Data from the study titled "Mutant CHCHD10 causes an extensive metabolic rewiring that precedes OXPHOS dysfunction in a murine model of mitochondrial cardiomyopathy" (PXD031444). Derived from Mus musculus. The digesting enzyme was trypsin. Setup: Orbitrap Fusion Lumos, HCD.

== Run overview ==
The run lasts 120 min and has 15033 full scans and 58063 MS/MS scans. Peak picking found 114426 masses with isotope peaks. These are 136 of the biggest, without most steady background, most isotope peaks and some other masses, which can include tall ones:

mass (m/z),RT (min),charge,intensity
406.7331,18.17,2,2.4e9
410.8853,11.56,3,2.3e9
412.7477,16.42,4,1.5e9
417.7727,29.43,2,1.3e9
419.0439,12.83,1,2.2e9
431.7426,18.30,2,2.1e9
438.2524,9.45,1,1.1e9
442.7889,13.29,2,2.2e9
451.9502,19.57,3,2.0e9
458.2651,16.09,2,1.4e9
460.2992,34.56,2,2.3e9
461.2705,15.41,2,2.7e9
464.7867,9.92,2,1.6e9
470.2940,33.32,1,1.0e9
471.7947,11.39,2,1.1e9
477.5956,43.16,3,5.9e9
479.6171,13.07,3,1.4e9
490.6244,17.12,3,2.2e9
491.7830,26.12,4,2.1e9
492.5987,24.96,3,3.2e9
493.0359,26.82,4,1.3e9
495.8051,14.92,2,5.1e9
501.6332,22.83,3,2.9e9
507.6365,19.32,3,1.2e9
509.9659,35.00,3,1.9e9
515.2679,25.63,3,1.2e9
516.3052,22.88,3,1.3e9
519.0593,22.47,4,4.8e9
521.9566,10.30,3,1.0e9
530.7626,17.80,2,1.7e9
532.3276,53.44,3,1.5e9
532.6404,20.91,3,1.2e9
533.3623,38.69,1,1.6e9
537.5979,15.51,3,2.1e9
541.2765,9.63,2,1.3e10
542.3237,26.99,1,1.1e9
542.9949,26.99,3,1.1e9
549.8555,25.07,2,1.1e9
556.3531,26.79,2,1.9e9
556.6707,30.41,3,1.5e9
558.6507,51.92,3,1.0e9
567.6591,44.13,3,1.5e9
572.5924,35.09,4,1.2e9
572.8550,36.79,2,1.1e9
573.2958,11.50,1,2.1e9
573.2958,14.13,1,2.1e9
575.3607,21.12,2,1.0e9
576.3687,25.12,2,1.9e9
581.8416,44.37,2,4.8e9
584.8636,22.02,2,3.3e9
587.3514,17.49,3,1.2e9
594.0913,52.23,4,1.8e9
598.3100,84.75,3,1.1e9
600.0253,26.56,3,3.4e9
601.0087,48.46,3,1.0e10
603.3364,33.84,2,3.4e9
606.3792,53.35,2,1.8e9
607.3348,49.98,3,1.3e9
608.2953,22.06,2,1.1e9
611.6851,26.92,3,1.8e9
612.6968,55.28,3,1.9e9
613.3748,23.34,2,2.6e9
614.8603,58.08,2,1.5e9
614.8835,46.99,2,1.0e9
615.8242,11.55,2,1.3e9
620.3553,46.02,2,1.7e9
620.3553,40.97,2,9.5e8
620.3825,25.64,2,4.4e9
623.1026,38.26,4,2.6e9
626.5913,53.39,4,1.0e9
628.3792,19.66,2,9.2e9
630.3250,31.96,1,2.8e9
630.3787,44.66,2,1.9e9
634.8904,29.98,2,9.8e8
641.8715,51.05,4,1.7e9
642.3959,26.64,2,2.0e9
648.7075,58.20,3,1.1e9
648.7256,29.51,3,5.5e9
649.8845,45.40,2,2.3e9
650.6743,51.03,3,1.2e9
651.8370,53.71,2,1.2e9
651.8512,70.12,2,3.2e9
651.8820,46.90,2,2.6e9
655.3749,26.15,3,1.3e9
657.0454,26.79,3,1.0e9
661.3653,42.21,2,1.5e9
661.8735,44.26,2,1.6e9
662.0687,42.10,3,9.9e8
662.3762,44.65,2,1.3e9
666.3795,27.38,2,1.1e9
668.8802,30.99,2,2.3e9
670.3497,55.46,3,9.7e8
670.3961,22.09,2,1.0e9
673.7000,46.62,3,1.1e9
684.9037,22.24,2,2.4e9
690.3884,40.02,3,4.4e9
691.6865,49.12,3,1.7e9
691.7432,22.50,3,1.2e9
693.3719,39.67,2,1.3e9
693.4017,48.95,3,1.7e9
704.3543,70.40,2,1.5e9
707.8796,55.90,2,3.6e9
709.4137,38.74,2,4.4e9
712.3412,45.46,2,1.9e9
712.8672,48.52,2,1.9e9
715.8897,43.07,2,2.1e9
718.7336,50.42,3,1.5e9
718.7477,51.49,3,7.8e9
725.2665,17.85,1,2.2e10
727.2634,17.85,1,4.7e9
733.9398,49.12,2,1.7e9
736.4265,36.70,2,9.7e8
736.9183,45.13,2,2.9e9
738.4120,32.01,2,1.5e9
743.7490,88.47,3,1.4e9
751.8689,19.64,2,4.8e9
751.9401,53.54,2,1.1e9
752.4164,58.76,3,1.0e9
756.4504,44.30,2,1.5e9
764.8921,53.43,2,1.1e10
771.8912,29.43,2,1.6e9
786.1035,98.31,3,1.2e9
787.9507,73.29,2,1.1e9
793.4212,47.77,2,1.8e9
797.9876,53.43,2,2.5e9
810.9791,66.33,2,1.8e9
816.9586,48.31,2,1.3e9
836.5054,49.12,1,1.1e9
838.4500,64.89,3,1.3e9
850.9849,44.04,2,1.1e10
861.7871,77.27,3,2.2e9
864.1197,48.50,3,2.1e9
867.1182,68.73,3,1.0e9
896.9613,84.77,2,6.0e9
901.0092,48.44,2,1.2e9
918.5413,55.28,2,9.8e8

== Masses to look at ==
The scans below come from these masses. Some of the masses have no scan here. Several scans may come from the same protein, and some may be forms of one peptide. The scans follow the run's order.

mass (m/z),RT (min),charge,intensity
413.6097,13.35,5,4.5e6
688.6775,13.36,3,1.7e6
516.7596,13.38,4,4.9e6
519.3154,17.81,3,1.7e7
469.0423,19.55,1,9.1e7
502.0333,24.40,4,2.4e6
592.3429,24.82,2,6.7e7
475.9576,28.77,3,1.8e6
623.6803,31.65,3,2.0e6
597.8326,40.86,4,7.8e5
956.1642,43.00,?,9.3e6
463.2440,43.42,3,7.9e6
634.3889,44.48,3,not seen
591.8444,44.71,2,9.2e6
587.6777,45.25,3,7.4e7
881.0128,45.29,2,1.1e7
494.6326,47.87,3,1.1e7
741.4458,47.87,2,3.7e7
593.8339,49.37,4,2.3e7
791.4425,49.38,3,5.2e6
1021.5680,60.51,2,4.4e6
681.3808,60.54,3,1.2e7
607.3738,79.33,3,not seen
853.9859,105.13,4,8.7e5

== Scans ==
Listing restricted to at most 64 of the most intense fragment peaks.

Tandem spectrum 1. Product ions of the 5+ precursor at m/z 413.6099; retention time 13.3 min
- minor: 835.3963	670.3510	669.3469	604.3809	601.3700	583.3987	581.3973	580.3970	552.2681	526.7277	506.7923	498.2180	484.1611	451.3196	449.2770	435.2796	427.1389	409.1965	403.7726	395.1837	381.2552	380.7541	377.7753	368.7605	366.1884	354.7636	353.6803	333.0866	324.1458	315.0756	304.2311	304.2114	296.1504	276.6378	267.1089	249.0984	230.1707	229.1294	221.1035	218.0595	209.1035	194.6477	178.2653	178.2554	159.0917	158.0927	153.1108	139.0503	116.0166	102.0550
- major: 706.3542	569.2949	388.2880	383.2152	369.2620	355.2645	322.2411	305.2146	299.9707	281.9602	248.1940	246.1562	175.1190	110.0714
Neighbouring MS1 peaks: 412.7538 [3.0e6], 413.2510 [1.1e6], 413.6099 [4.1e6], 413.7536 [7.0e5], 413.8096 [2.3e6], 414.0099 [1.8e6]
Fragment matches: 175.1190 is y1, 246.1562 is y2, 383.2152 is y3, 569.2949 is y4, 706.3542 is y5, 353.6803 is y5++, 835.3963 is y6, 498.2180 is y7++, 526.7277 is y8++, 369.2620 is b1++, 449.2770 is b2++, 506.7923 is b3++, 158.0927 is y1-NH3, 229.1294 is y2-NH3, 366.1884 is y3-NH3, 552.2681 is y4-NH3, 276.6378 is y4-NH3++, 409.1965 is y6-H2O++, 209.1035 is HA internal, 218.0595 is GC(cam) internal, 249.0984 is EH-H2O internal, 267.1089 is EH internal, 296.1504 is HW-CO internal, 324.1458 is HW internal, 333.0866 is C(cam)DG internal, 395.1837 is WHA internal, 427.1389 is C(cam)EH internal, 484.1611 is GC(cam)EH internal, 102.0550 is E immonium, 110.0714 is H immonium, 159.0917 is W immonium, 305.2146 is whole tag
Best match: (tmtpro)-K(tmtpro)C(cam)DGC(cam)EHWHAR (99%)

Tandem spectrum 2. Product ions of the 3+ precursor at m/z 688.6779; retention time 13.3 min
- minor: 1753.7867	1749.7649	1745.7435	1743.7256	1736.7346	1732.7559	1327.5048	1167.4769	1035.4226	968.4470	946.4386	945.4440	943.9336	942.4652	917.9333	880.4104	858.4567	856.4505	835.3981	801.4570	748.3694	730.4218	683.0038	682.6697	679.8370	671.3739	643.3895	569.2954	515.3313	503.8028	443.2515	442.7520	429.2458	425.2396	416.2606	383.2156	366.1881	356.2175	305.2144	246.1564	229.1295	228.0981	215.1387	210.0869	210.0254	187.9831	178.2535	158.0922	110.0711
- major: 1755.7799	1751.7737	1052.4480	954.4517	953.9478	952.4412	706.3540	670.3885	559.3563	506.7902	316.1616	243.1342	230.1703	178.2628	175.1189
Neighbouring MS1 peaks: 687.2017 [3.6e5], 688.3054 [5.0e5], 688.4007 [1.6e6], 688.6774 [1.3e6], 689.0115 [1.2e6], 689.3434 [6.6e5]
Same neutral mass as scan 1, in a different charge state and at about the same time. Recurring here: that scan's b3++, y1, y2, y3, y4, y5 and y6.
Fragment matches: 175.1189 is y1, 246.1564 is y2, 383.2156 is y3, 569.2954 is y4, 706.3540 is y5, 835.3981 is y6, 1052.4480 is y8, 1167.4769 is y9, 1327.5048 is y10, 506.7902 is b3++, 679.8370 is b6++, 748.3694 is b7++, 158.0922 is y1-NH3, 229.1295 is y2-NH3, 366.1881 is y3-NH3, 1035.4226 is y8-NH3, 682.6697 is p-H2O+++, 683.0038 is p-NH3+++, 110.0711 is H immonium, 305.2144 is whole tag
Best match: (tmtpro)-K(tmtpro)C(cam)DGC(cam)EHWHAR (99%)

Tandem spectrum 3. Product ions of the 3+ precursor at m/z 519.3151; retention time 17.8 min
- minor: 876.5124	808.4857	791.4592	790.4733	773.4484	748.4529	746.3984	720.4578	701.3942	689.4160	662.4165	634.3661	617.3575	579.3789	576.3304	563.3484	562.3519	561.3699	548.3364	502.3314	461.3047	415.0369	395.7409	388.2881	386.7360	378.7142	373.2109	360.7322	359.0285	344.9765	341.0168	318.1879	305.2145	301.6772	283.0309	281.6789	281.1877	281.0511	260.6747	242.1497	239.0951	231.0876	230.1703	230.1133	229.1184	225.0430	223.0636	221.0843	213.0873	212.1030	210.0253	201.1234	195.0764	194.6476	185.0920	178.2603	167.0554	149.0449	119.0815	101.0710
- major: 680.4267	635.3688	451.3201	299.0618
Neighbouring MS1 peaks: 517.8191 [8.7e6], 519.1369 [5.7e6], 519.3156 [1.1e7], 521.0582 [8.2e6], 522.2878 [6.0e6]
Fragment matches: 451.3201 is y1, 579.3789 is y2, 680.4267 is y3, 808.4857 is y4, 260.6747 is b2++, 635.3688 is b3, 318.1879 is b3++, 748.4529 is b4, 876.5124 is b5, 561.3699 is y2-H2O, 562.3519 is y2-NH3, 281.6789 is y2-NH3++, 662.4165 is y3-H2O, 790.4733 is y4-H2O, 791.4592 is y4-NH3, 395.7409 is y4-H2O++, 502.3314 is b2-H2O, 617.3575 is b3-H2O, 720.4578 is a4, 201.1234 is DL-CO internal, 212.1030 is QT-H2O internal, 229.1184 is DL internal, 230.1133 is QT internal, 242.1497 is LQ internal, 548.3364 is K(tmtpro)D internal, 101.0710 is Q immonium, 305.2145 is whole tag
Best match: SK(tmtpro)DLQTQK(tmtpro) (99%)

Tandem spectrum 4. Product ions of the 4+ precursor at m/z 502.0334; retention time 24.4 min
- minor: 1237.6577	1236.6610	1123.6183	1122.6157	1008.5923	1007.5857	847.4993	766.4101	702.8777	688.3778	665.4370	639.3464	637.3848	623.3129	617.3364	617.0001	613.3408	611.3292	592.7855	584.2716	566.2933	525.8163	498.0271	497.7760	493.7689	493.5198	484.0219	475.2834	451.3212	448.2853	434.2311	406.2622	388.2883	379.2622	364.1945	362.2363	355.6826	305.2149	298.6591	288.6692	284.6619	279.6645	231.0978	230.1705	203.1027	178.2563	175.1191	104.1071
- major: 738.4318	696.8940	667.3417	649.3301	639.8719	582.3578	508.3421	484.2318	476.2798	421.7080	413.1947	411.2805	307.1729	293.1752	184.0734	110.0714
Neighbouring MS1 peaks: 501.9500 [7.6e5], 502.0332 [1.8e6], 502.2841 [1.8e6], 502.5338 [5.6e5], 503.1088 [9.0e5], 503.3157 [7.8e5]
Fragment matches: 175.1191 is y1, 411.2805 is y4++, 525.8163 is y6++, 582.3578 is y7++, 639.8719 is y8++, 696.8940 is y9++, 362.2363 is b1, 476.2798 is b2, 613.3408 is b3, 307.1729 is b3++, 364.1945 is b4++, 421.7080 is b5++, 592.7855 is b8++, 649.3301 is b9++, 688.3778 is y9-NH3++, 298.6591 is b3-NH3++, 355.6826 is b4-NH3++, 413.1947 is b5-NH3++, 584.2716 is b8-NH3++, 448.2853 is a2, 497.7760 is p-NH3++++, 110.0714 is H immonium, 305.2149 is whole tag, 498.0271 is p-NH3++++ isotope
Best match: (tmtpro)-GNHNDLNDLK(tmtpro)TR (99%)

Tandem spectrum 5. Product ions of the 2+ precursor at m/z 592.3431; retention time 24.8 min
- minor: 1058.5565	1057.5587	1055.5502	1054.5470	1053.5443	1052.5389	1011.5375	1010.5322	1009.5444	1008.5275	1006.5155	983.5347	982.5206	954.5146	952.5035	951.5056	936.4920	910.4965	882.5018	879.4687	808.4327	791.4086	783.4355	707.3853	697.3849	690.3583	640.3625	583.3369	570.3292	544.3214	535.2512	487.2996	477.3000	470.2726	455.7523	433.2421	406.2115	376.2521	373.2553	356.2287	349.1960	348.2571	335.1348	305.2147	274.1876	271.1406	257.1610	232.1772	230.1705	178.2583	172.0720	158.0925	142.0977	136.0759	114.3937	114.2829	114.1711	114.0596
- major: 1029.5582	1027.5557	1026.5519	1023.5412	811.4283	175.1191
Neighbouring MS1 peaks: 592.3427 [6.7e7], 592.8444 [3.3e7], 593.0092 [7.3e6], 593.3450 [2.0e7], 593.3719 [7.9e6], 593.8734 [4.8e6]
Fragment matches: 175.1191 is y1, 274.1876 is y2, 373.2553 is y3, 487.2996 is y4, 544.3214 is y5, 707.3853 is y6, 808.4327 is y7, 376.2521 is b1, 477.3000 is b2, 640.3625 is b3, 697.3849 is b4, 811.4283 is b5, 910.4965 is b6, 158.0925 is y1-NH3, 257.1610 is y2-NH3, 356.2287 is y3-NH3, 470.2726 is y4-NH3, 690.3583 is y6-NH3, 791.4086 is y7-NH3, 348.2571 is a1, 783.4355 is a5, 882.5018 is a6, 583.3369 is p-H2O++, 271.1406 is GNV internal, 335.1348 is YGN internal, 136.0759 is Y immonium, 305.2147 is whole tag
Best match: (tmtpro)-ATYGNVVR (99%)

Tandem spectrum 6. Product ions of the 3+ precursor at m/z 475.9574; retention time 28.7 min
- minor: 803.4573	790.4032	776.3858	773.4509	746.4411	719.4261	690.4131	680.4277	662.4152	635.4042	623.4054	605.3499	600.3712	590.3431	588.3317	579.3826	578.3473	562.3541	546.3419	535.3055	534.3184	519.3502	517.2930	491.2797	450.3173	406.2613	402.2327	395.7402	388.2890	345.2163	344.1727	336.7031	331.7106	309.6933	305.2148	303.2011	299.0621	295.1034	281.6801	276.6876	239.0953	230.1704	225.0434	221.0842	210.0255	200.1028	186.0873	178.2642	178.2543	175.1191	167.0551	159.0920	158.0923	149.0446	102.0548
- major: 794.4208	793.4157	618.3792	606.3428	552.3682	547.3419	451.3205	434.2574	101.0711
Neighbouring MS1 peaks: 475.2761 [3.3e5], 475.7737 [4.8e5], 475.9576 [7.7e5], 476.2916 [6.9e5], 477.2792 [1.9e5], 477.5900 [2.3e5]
Fragment matches: 451.3205 is y1, 552.3682 is y2, 276.6876 is y2++, 623.4054 is y3, 680.4277 is y4, 434.2574 is b1, 547.3419 is b2, 618.3792 is b3, 746.4411 is b4, 803.4573 is b5, 303.2011 is y3-H2O++, 662.4152 is y4-H2O, 331.7106 is y4-H2O++, 395.7402 is y5-H2O++, 600.3712 is b3-H2O, 406.2613 is a1, 519.3502 is a2, 158.0923 is QG-CO internal, 186.0873 is QG internal, 200.1028 is AQ internal, 101.0711 is Q immonium, 102.0548 is E immonium, 305.2148 is whole tag
Best match: (tmtpro)-ELAQGATK(tmtpro) (99%)

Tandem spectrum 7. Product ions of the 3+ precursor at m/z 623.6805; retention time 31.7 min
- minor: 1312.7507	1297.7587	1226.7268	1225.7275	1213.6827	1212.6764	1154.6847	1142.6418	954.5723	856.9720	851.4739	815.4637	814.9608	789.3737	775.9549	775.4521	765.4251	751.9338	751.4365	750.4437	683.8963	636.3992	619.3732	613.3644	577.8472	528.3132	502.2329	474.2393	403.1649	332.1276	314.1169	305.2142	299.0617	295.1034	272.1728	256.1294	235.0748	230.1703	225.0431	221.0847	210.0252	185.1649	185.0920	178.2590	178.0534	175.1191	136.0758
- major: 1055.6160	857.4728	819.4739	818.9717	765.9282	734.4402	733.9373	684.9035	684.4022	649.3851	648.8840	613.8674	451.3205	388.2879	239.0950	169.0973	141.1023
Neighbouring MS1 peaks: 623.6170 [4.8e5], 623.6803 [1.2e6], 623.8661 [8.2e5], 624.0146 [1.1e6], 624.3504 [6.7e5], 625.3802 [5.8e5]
Fragment matches: 175.1191 is y1, 272.1728 is y2, 954.5723 is y5, 1055.6160 is y6, 528.3132 is y6++, 1154.6847 is y7, 577.8472 is y7++, 1225.7275 is y8, 613.3644 is y8++, 648.8840 is y9++, 684.4022 is y10++, 733.9373 is y11++, 169.0973 is b2, 256.1294 is b3, 403.1649 is b4, 502.2329 is b5, 141.1023 is a2, 474.2393 is a5, 314.1169 is PSM(ox)-H2O internal, 332.1276 is PSM(ox) internal, 136.0758 is Y immonium, 305.2142 is whole tag, 613.8674 is y8++ isotope, 649.3851 is y9++ isotope, 684.9035 is y10++ isotope, 734.4402 is y11++ isotope, 1226.7268 is y8 isotope
Best match: APSM(ox)VAAAVTYSK(tmtpro)PR (95%)

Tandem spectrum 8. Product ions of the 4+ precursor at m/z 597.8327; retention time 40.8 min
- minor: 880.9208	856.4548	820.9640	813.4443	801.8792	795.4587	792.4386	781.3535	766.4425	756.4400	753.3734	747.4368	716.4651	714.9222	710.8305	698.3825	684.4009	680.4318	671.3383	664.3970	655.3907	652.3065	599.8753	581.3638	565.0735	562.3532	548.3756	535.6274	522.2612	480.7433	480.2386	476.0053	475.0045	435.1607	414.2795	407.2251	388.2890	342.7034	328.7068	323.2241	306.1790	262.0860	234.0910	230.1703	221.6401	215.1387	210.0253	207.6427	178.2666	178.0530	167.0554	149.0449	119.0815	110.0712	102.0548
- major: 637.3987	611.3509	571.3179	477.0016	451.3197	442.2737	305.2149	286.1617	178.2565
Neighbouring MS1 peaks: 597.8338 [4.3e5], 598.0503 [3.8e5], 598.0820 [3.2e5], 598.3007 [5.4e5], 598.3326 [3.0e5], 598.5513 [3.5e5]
Fragment matches: 451.3197 is y1, 637.3987 is y2, 766.4425 is y3, 599.8753 is y4++, 664.3970 is y5++, 714.9222 is y6++, 442.2737 is b1, 221.6401 is b1++, 571.3179 is b2, 286.1617 is b2++, 684.4009 is b3, 342.7034 is b3++, 813.4443 is b4, 407.2251 is b4++, 480.7433 is b5++, 655.3907 is y5-H2O++, 522.2612 is b6-H2O++, 414.2795 is a1, 562.3532 is EK(tmtpro) internal, 792.4386 is TEK(tmtpro)E internal, 102.0548 is E immonium, 110.0712 is H immonium, 305.2149 is whole tag
Best match: (tmtpro)-HEIEM(ox)TEK(tmtpro)EWK(tmtpro) (99%)

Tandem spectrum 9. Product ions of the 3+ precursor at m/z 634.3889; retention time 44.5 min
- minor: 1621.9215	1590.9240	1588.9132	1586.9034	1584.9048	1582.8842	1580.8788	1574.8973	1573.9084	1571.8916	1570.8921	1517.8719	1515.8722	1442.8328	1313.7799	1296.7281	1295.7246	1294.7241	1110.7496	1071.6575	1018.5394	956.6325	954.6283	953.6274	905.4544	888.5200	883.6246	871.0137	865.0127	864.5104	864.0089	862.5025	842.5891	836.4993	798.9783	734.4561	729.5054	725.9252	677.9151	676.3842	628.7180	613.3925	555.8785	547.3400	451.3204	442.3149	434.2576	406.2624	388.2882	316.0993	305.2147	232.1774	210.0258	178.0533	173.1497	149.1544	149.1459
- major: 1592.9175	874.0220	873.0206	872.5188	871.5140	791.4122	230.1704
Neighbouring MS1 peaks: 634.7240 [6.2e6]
Fragment matches: 451.3204 is y1, 883.6246 is y2, 442.3149 is y2++, 1110.7496 is y4, 555.8785 is y4++, 613.3925 is y5++, 677.9151 is y6++, 734.4561 is y7++, 434.2576 is b1, 547.3400 is b2, 676.3842 is b3, 791.4122 is b4, 905.4544 is b5, 1018.5394 is b6, 725.9252 is b7++, 406.2624 is a1, 628.7180 is p-NH3+++, 305.2147 is whole tag
Best match: (tmtpro)-ELEDNLK(tmtpro)K(tmtpro) (99%)

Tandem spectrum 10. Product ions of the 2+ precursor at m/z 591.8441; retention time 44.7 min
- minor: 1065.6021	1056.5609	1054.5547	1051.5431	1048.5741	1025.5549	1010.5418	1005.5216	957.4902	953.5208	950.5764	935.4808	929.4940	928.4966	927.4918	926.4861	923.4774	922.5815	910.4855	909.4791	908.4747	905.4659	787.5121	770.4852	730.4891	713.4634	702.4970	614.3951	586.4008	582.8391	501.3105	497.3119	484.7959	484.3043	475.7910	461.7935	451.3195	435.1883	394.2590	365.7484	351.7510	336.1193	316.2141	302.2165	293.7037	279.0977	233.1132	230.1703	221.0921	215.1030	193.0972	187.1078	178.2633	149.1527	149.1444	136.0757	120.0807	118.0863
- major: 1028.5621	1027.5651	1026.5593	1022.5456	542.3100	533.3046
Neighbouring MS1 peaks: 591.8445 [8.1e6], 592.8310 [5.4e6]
Fragment matches: 118.0863 is y1, 233.1132 is y2, 730.4891 is b4, 365.7484 is b4++, 787.5121 is b5, 394.2590 is b5++, 950.5764 is b6, 475.7910 is b6++, 1065.6021 is b7, 533.3046 is b7++, 215.1030 is y2-H2O, 435.1883 is y4-H2O, 501.3105 is b2-NH3, 614.3951 is b3-NH3, 713.4634 is b4-NH3, 770.4852 is b5-NH3, 1048.5741 is b7-NH3, 702.4970 is a4, 922.5815 is a6, 582.8391 is p-H2O++, 336.1193 is GYD internal, 136.0757 is Y immonium
Best match: (tmtpro)-RGIVGYDV (98%)

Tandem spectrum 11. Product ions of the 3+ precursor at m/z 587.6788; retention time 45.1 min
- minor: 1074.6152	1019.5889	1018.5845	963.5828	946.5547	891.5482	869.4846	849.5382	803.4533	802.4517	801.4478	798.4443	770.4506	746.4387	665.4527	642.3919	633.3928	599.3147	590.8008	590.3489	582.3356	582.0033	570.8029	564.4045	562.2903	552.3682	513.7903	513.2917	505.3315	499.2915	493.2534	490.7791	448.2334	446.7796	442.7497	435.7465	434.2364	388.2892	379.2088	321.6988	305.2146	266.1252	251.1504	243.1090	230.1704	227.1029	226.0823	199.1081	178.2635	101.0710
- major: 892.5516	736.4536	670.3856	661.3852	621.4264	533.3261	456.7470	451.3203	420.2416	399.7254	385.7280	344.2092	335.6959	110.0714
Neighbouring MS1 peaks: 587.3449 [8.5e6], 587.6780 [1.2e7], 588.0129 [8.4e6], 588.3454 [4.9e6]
Fragment matches: 451.3203 is y1, 564.4045 is y2, 621.4264 is y3, 736.4536 is y4, 849.5382 is y5, 963.5828 is y6, 420.2416 is b1, 533.3261 is b2, 670.3856 is b3, 335.6959 is b3++, 798.4443 is b4, 399.7254 is b4++, 456.7470 is b5++, 513.2917 is b6++, 570.8029 is b7++, 599.3147 is b8++, 946.5547 is y6-NH3, 1074.6152 is y7-NH3, 448.2334 is b5-NH3++, 562.2903 is b7-NH3++, 590.8008 is b8-NH3++, 505.3315 is a2, 642.3919 is a3, 770.4506 is a4, 582.0033 is p-NH3+++, 243.1090 is QN internal, 251.1504 is LH internal, 266.1252 is HQ internal, 379.2088 is LHQ internal, 493.2534 is LHQN internal, 101.0710 is Q immonium, 110.0714 is H immonium, 305.2146 is whole tag, 513.7903 is b6++ isotope, 582.3356 is p-NH3+++ isotope
Best match: (tmtpro)-DLHQNLDGLK(tmtpro) (99%)
Likely interfering peptide: (tmtpro)-LDGAHAPELTK(tmtpro), 3+, precursor 587.34. Ions: 552.3682 is y2, 590.3489 is b3, 661.3852 is b4, 665.4527 is y3, 869.4846 is b6, 891.5482 is y5

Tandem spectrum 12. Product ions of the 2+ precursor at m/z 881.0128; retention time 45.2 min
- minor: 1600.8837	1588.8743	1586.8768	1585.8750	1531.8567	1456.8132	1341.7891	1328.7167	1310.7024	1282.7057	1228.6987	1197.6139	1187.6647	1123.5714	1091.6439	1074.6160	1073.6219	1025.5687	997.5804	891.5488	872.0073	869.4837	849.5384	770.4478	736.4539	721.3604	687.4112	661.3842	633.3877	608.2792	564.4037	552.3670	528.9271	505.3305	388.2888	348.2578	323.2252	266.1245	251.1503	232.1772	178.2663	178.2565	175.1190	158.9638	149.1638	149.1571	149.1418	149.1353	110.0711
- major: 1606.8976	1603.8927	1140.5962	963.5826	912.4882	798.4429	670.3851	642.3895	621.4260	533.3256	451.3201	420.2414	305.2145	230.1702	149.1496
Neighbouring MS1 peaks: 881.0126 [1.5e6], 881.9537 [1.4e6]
Same neutral mass as scan 11, in a different charge state and at about the same time. Shared peaks include that scan's b3, b4, y1, y2, y3, y4, y5 and y6.
Fragment matches: 451.3201 is y1, 564.4037 is y2, 621.4260 is y3, 736.4539 is y4, 849.5384 is y5, 963.5826 is y6, 1091.6439 is y7, 1228.6987 is y8, 1341.7891 is y9, 420.2414 is b1, 533.3256 is b2, 670.3851 is b3, 798.4429 is b4, 912.4882 is b5, 1025.5687 is b6, 1140.5962 is b7, 1197.6139 is b8, 1310.7024 is b9, 1073.6219 is y7-H2O, 1074.6160 is y7-NH3, 1123.5714 is b7-NH3, 505.3305 is a2, 642.3895 is a3, 770.4478 is a4, 997.5804 is a6, 1282.7057 is a9, 872.0073 is p-H2O++, 251.1503 is LH internal, 266.1245 is HQ internal, 110.0711 is H immonium, 305.2145 is whole tag
Best match: (tmtpro)-DLHQNLDGLK(tmtpro) (99%)

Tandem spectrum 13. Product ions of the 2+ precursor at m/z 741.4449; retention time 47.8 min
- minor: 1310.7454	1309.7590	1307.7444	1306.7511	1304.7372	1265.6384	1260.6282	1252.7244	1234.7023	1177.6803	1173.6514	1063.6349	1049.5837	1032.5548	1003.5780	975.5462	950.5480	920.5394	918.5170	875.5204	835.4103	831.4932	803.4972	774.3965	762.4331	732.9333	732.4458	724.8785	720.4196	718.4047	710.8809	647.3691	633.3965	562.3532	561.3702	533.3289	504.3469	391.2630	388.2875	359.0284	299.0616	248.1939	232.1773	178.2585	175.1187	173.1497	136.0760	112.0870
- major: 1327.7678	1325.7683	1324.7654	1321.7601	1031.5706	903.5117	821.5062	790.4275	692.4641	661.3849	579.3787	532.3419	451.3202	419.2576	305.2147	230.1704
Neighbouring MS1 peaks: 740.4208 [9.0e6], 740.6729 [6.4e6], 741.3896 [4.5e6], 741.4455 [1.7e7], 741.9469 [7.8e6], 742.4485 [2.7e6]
Fragment matches: 451.3202 is y1, 579.3787 is y2, 692.4641 is y3, 821.5062 is y4, 950.5480 is y5, 1063.6349 is y6, 419.2576 is b1, 532.3419 is b2, 661.3849 is b3, 790.4275 is b4, 903.5117 is b5, 1031.5706 is b6, 561.3702 is y2-H2O, 562.3532 is y2-NH3, 803.4972 is y4-H2O, 391.2630 is a1, 504.3469 is a2, 762.4331 is a4, 875.5204 is a5, 1003.5780 is a6, 732.4458 is p-H2O++, 732.9333 is p-NH3++, 305.2147 is whole tag
Best match: (tmtpro)-NLEELQK(tmtpro) (99%)

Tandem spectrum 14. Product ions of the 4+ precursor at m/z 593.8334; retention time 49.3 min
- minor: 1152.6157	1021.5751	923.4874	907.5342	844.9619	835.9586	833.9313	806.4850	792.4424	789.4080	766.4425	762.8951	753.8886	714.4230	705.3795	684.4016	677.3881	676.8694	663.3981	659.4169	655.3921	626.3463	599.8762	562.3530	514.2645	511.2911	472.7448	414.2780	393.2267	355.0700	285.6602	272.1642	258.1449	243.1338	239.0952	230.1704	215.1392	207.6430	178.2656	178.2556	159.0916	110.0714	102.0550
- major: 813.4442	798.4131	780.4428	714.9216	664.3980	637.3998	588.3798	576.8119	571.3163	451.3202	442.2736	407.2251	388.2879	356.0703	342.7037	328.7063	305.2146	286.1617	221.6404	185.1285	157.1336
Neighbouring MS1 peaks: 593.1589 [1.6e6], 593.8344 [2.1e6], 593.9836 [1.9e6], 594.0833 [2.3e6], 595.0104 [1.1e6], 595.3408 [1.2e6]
Relative to scan 8, the neutral mass is about 16.00 Da lighter. The peaks in common include scan 8's b4, b4++, y1, y2, y3, y4++, y5++ and y6++. Shifted by that mass, divided by the ion's charge: scan 8's b5++ to 472.7448.
Fragment matches: 451.3202 is y1, 637.3998 is y2, 766.4425 is y3, 599.8762 is y4++, 664.3980 is y5++, 714.9216 is y6++, 780.4428 is y7++, 844.9619 is y8++, 442.2736 is b1, 221.6404 is b1++, 571.3163 is b2, 286.1617 is b2++, 684.4016 is b3, 342.7037 is b3++, 813.4442 is b4, 407.2251 is b4++, 472.7448 is b5++, 655.3921 is y5-H2O++, 835.9586 is y8-H2O++, 514.2645 is b6-H2O++, 414.2780 is a1, 215.1392 is EI-CO internal, 243.1338 is EI internal, 562.3530 is EK(tmtpro) internal, 663.3981 is TEK(tmtpro) internal, 792.4424 is TEK(tmtpro)E internal, 102.0550 is E immonium, 110.0714 is H immonium, 159.0916 is W immonium, 305.2146 is whole tag
Best match: (tmtpro)-HEIEMTEK(tmtpro)EWK(tmtpro) (99%)

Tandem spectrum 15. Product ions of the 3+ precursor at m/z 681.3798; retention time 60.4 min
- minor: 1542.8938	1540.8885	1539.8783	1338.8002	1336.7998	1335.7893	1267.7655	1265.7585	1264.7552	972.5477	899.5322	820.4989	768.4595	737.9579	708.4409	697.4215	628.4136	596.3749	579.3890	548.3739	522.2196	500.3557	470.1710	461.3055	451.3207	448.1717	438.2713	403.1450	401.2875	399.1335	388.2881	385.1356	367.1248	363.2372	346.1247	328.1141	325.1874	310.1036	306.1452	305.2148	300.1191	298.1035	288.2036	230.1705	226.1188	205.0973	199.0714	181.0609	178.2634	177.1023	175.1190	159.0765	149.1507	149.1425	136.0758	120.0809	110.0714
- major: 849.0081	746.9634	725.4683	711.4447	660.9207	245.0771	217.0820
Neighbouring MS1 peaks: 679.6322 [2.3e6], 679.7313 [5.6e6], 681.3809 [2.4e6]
Fragment matches: 175.1190 is y1, 288.2036 is y2, 401.2875 is y3, 500.3557 is y4, 628.4136 is y5, 725.4683 is y6, 363.2372 is y6++, 579.3890 is y7++, 660.9207 is y8++, 711.4447 is y9++, 746.9634 is y10++, 820.4989 is y11++, 849.0081 is y12++, 899.5322 is y13++, 245.0771 is b2, 346.1247 is b3, 403.1450 is b4, 708.4409 is y6-NH3, 737.9579 is y10-H2O++, 328.1141 is b3-H2O, 385.1356 is b4-H2O, 217.0820 is a2, 159.0765 is TG internal, 177.1023 is GF-CO internal, 205.0973 is GF internal, 226.1188 is PQ internal, 306.1452 is TGF internal, 325.1874 is PQV internal, 438.2713 is PQVI internal, 596.3749 is YK(tmtpro) internal, 697.4215 is TYK(tmtpro) internal, 768.4595 is ATYK(tmtpro) internal, 120.0809 is F immonium, 136.0758 is Y immonium, 305.2148 is whole tag
Best match: DETGFATYK(tmtpro)PQVIIR (99%)

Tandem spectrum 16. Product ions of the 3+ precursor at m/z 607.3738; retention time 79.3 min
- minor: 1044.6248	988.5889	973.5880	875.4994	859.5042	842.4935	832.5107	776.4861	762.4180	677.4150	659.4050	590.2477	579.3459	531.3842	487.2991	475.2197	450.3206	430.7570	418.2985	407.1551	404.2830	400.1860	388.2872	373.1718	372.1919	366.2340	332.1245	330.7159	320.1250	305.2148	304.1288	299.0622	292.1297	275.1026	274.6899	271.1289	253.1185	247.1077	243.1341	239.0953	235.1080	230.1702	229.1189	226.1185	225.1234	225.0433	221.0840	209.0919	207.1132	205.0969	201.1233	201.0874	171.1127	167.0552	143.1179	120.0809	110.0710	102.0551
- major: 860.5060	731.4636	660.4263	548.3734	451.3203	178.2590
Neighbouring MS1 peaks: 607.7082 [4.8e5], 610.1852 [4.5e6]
Fragment matches: 451.3203 is y1, 548.3734 is y2, 274.6899 is y2++, 677.4150 is y3, 776.4861 is y4, 418.2985 is b1, 531.3842 is b2, 660.4263 is b3, 731.4636 is b4, 860.5060 is b5, 973.5880 is b6, 1044.6248 is b7, 659.4050 is y3-H2O, 842.4935 is b5-H2O, 832.5107 is a5, 143.1179 is AV-CO internal, 171.1127 is AV internal, 201.0874 is EA internal, 201.1233 is VE-CO internal, 225.1234 is LE-H2O internal, 229.1189 is VE internal, 243.1341 is LE internal, 102.0551 is E immonium, 305.2148 is whole tag
Best match: (tmtpro)-ILEAELAVEPK(tmtpro) (99%)

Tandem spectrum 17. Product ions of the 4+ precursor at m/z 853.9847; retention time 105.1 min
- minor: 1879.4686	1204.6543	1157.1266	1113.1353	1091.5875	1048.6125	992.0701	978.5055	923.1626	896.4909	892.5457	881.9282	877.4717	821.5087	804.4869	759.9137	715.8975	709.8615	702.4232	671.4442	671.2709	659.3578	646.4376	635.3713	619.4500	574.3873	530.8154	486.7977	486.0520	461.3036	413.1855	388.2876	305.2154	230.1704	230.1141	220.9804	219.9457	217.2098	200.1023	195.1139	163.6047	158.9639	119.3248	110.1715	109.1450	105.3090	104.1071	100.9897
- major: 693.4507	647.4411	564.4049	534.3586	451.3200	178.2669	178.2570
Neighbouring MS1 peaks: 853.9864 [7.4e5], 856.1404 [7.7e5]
Fragment matches: 451.3200 is y1, 564.4049 is y2, 693.4507 is y3, 821.5087 is y4, 892.5457 is y5, 992.0701 is y12++, 1048.6125 is y13++, 1113.1353 is y14++, 534.3586 is b2, 647.4411 is b3, 486.7977 is b6++, 659.3578 is b9++, 715.8975 is b10++, 1204.6543 is b16++, 804.4869 is y4-NH3, 619.4500 is a3, 195.1139 is PP internal, 200.1023 is AQ internal, 413.1855 is PPMS internal, 635.3713 is SDK(tmtpro) internal, 671.2709 is PPMSEE internal, 305.2154 is whole tag
Best match: TK(tmtpro)LPPMSEELSDK(tmtpro)IDDLAQEIK(tmtpro) (99%)

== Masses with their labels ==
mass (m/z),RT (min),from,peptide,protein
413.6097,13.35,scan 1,(tmtpro)-K(tmtpro)C(cam)DGC(cam)EHWHAR,Lama2
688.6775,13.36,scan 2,(tmtpro)-K(tmtpro)C(cam)DGC(cam)EHWHAR,Lama2
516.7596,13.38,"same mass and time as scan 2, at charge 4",(tmtpro)-K(tmtpro)C(cam)DGC(cam)EHWHAR,Lama2
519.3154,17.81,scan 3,SK(tmtpro)DLQTQK(tmtpro),Lama2
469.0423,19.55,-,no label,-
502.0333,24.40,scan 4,(tmtpro)-GNHNDLNDLK(tmtpro)TR,Lama2
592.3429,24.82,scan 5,(tmtpro)-ATYGNVVR,Lama2
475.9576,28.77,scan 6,(tmtpro)-ELAQGATK(tmtpro),Lama2
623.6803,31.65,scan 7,APSM(ox)VAAAVTYSK(tmtpro)PR,Atp5mg
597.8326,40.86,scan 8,(tmtpro)-HEIEM(ox)TEK(tmtpro)EWK(tmtpro),Lama2
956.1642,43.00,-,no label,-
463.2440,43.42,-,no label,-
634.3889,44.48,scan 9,(tmtpro)-ELEDNLK(tmtpro)K(tmtpro),Lama2
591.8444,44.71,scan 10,(tmtpro)-RGIVGYDV,Atp5mg
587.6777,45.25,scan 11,(tmtpro)-DLHQNLDGLK(tmtpro),Lama2
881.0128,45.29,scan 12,(tmtpro)-DLHQNLDGLK(tmtpro),Lama2
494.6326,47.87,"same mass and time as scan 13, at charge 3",(tmtpro)-NLEELQK(tmtpro),Lama2 (or a close relative)
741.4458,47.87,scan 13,(tmtpro)-NLEELQK(tmtpro),Lama2 (or a close relative)
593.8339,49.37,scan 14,(tmtpro)-HEIEMTEK(tmtpro)EWK(tmtpro),Lama2
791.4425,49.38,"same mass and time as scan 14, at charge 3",(tmtpro)-HEIEMTEK(tmtpro)EWK(tmtpro),Lama2
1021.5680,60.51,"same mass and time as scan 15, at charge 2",DETGFATYK(tmtpro)PQVIIR,Lama2
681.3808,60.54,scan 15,DETGFATYK(tmtpro)PQVIIR,Lama2
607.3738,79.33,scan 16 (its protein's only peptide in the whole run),(tmtpro)-ILEAELAVEPK(tmtpro),Rxrg (or a close relative) (rests on one peptide)
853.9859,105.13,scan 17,TK(tmtpro)LPPMSEELSDK(tmtpro)IDDLAQEIK(tmtpro),Lama2

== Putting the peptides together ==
- Scans 1, 2, 3, 4, 5, 6, 8, 9, 11, 12, 13, 14, 15 and 17: 11 peptides of Laminin subunit alpha-2 (Lama2, Q60675). These scans cover residues 1259-1273, 1298-1308, 1339-1346, 1552-1562, 1709-1715, 1726-1733, 1857-1878, 1943-1950, 1986-1997, 2053-2062 and 2114-2121 of its 3118 residues. 1 of the peptides could also come from a close relative.
- Scans 7 and 10: 2 peptides of ATP synthase F(0) complex subunit g, mitochondrial (Atp5mg, Q9CPQ8). These scans cover residues 12-26 and 96-103 of its 103 residues.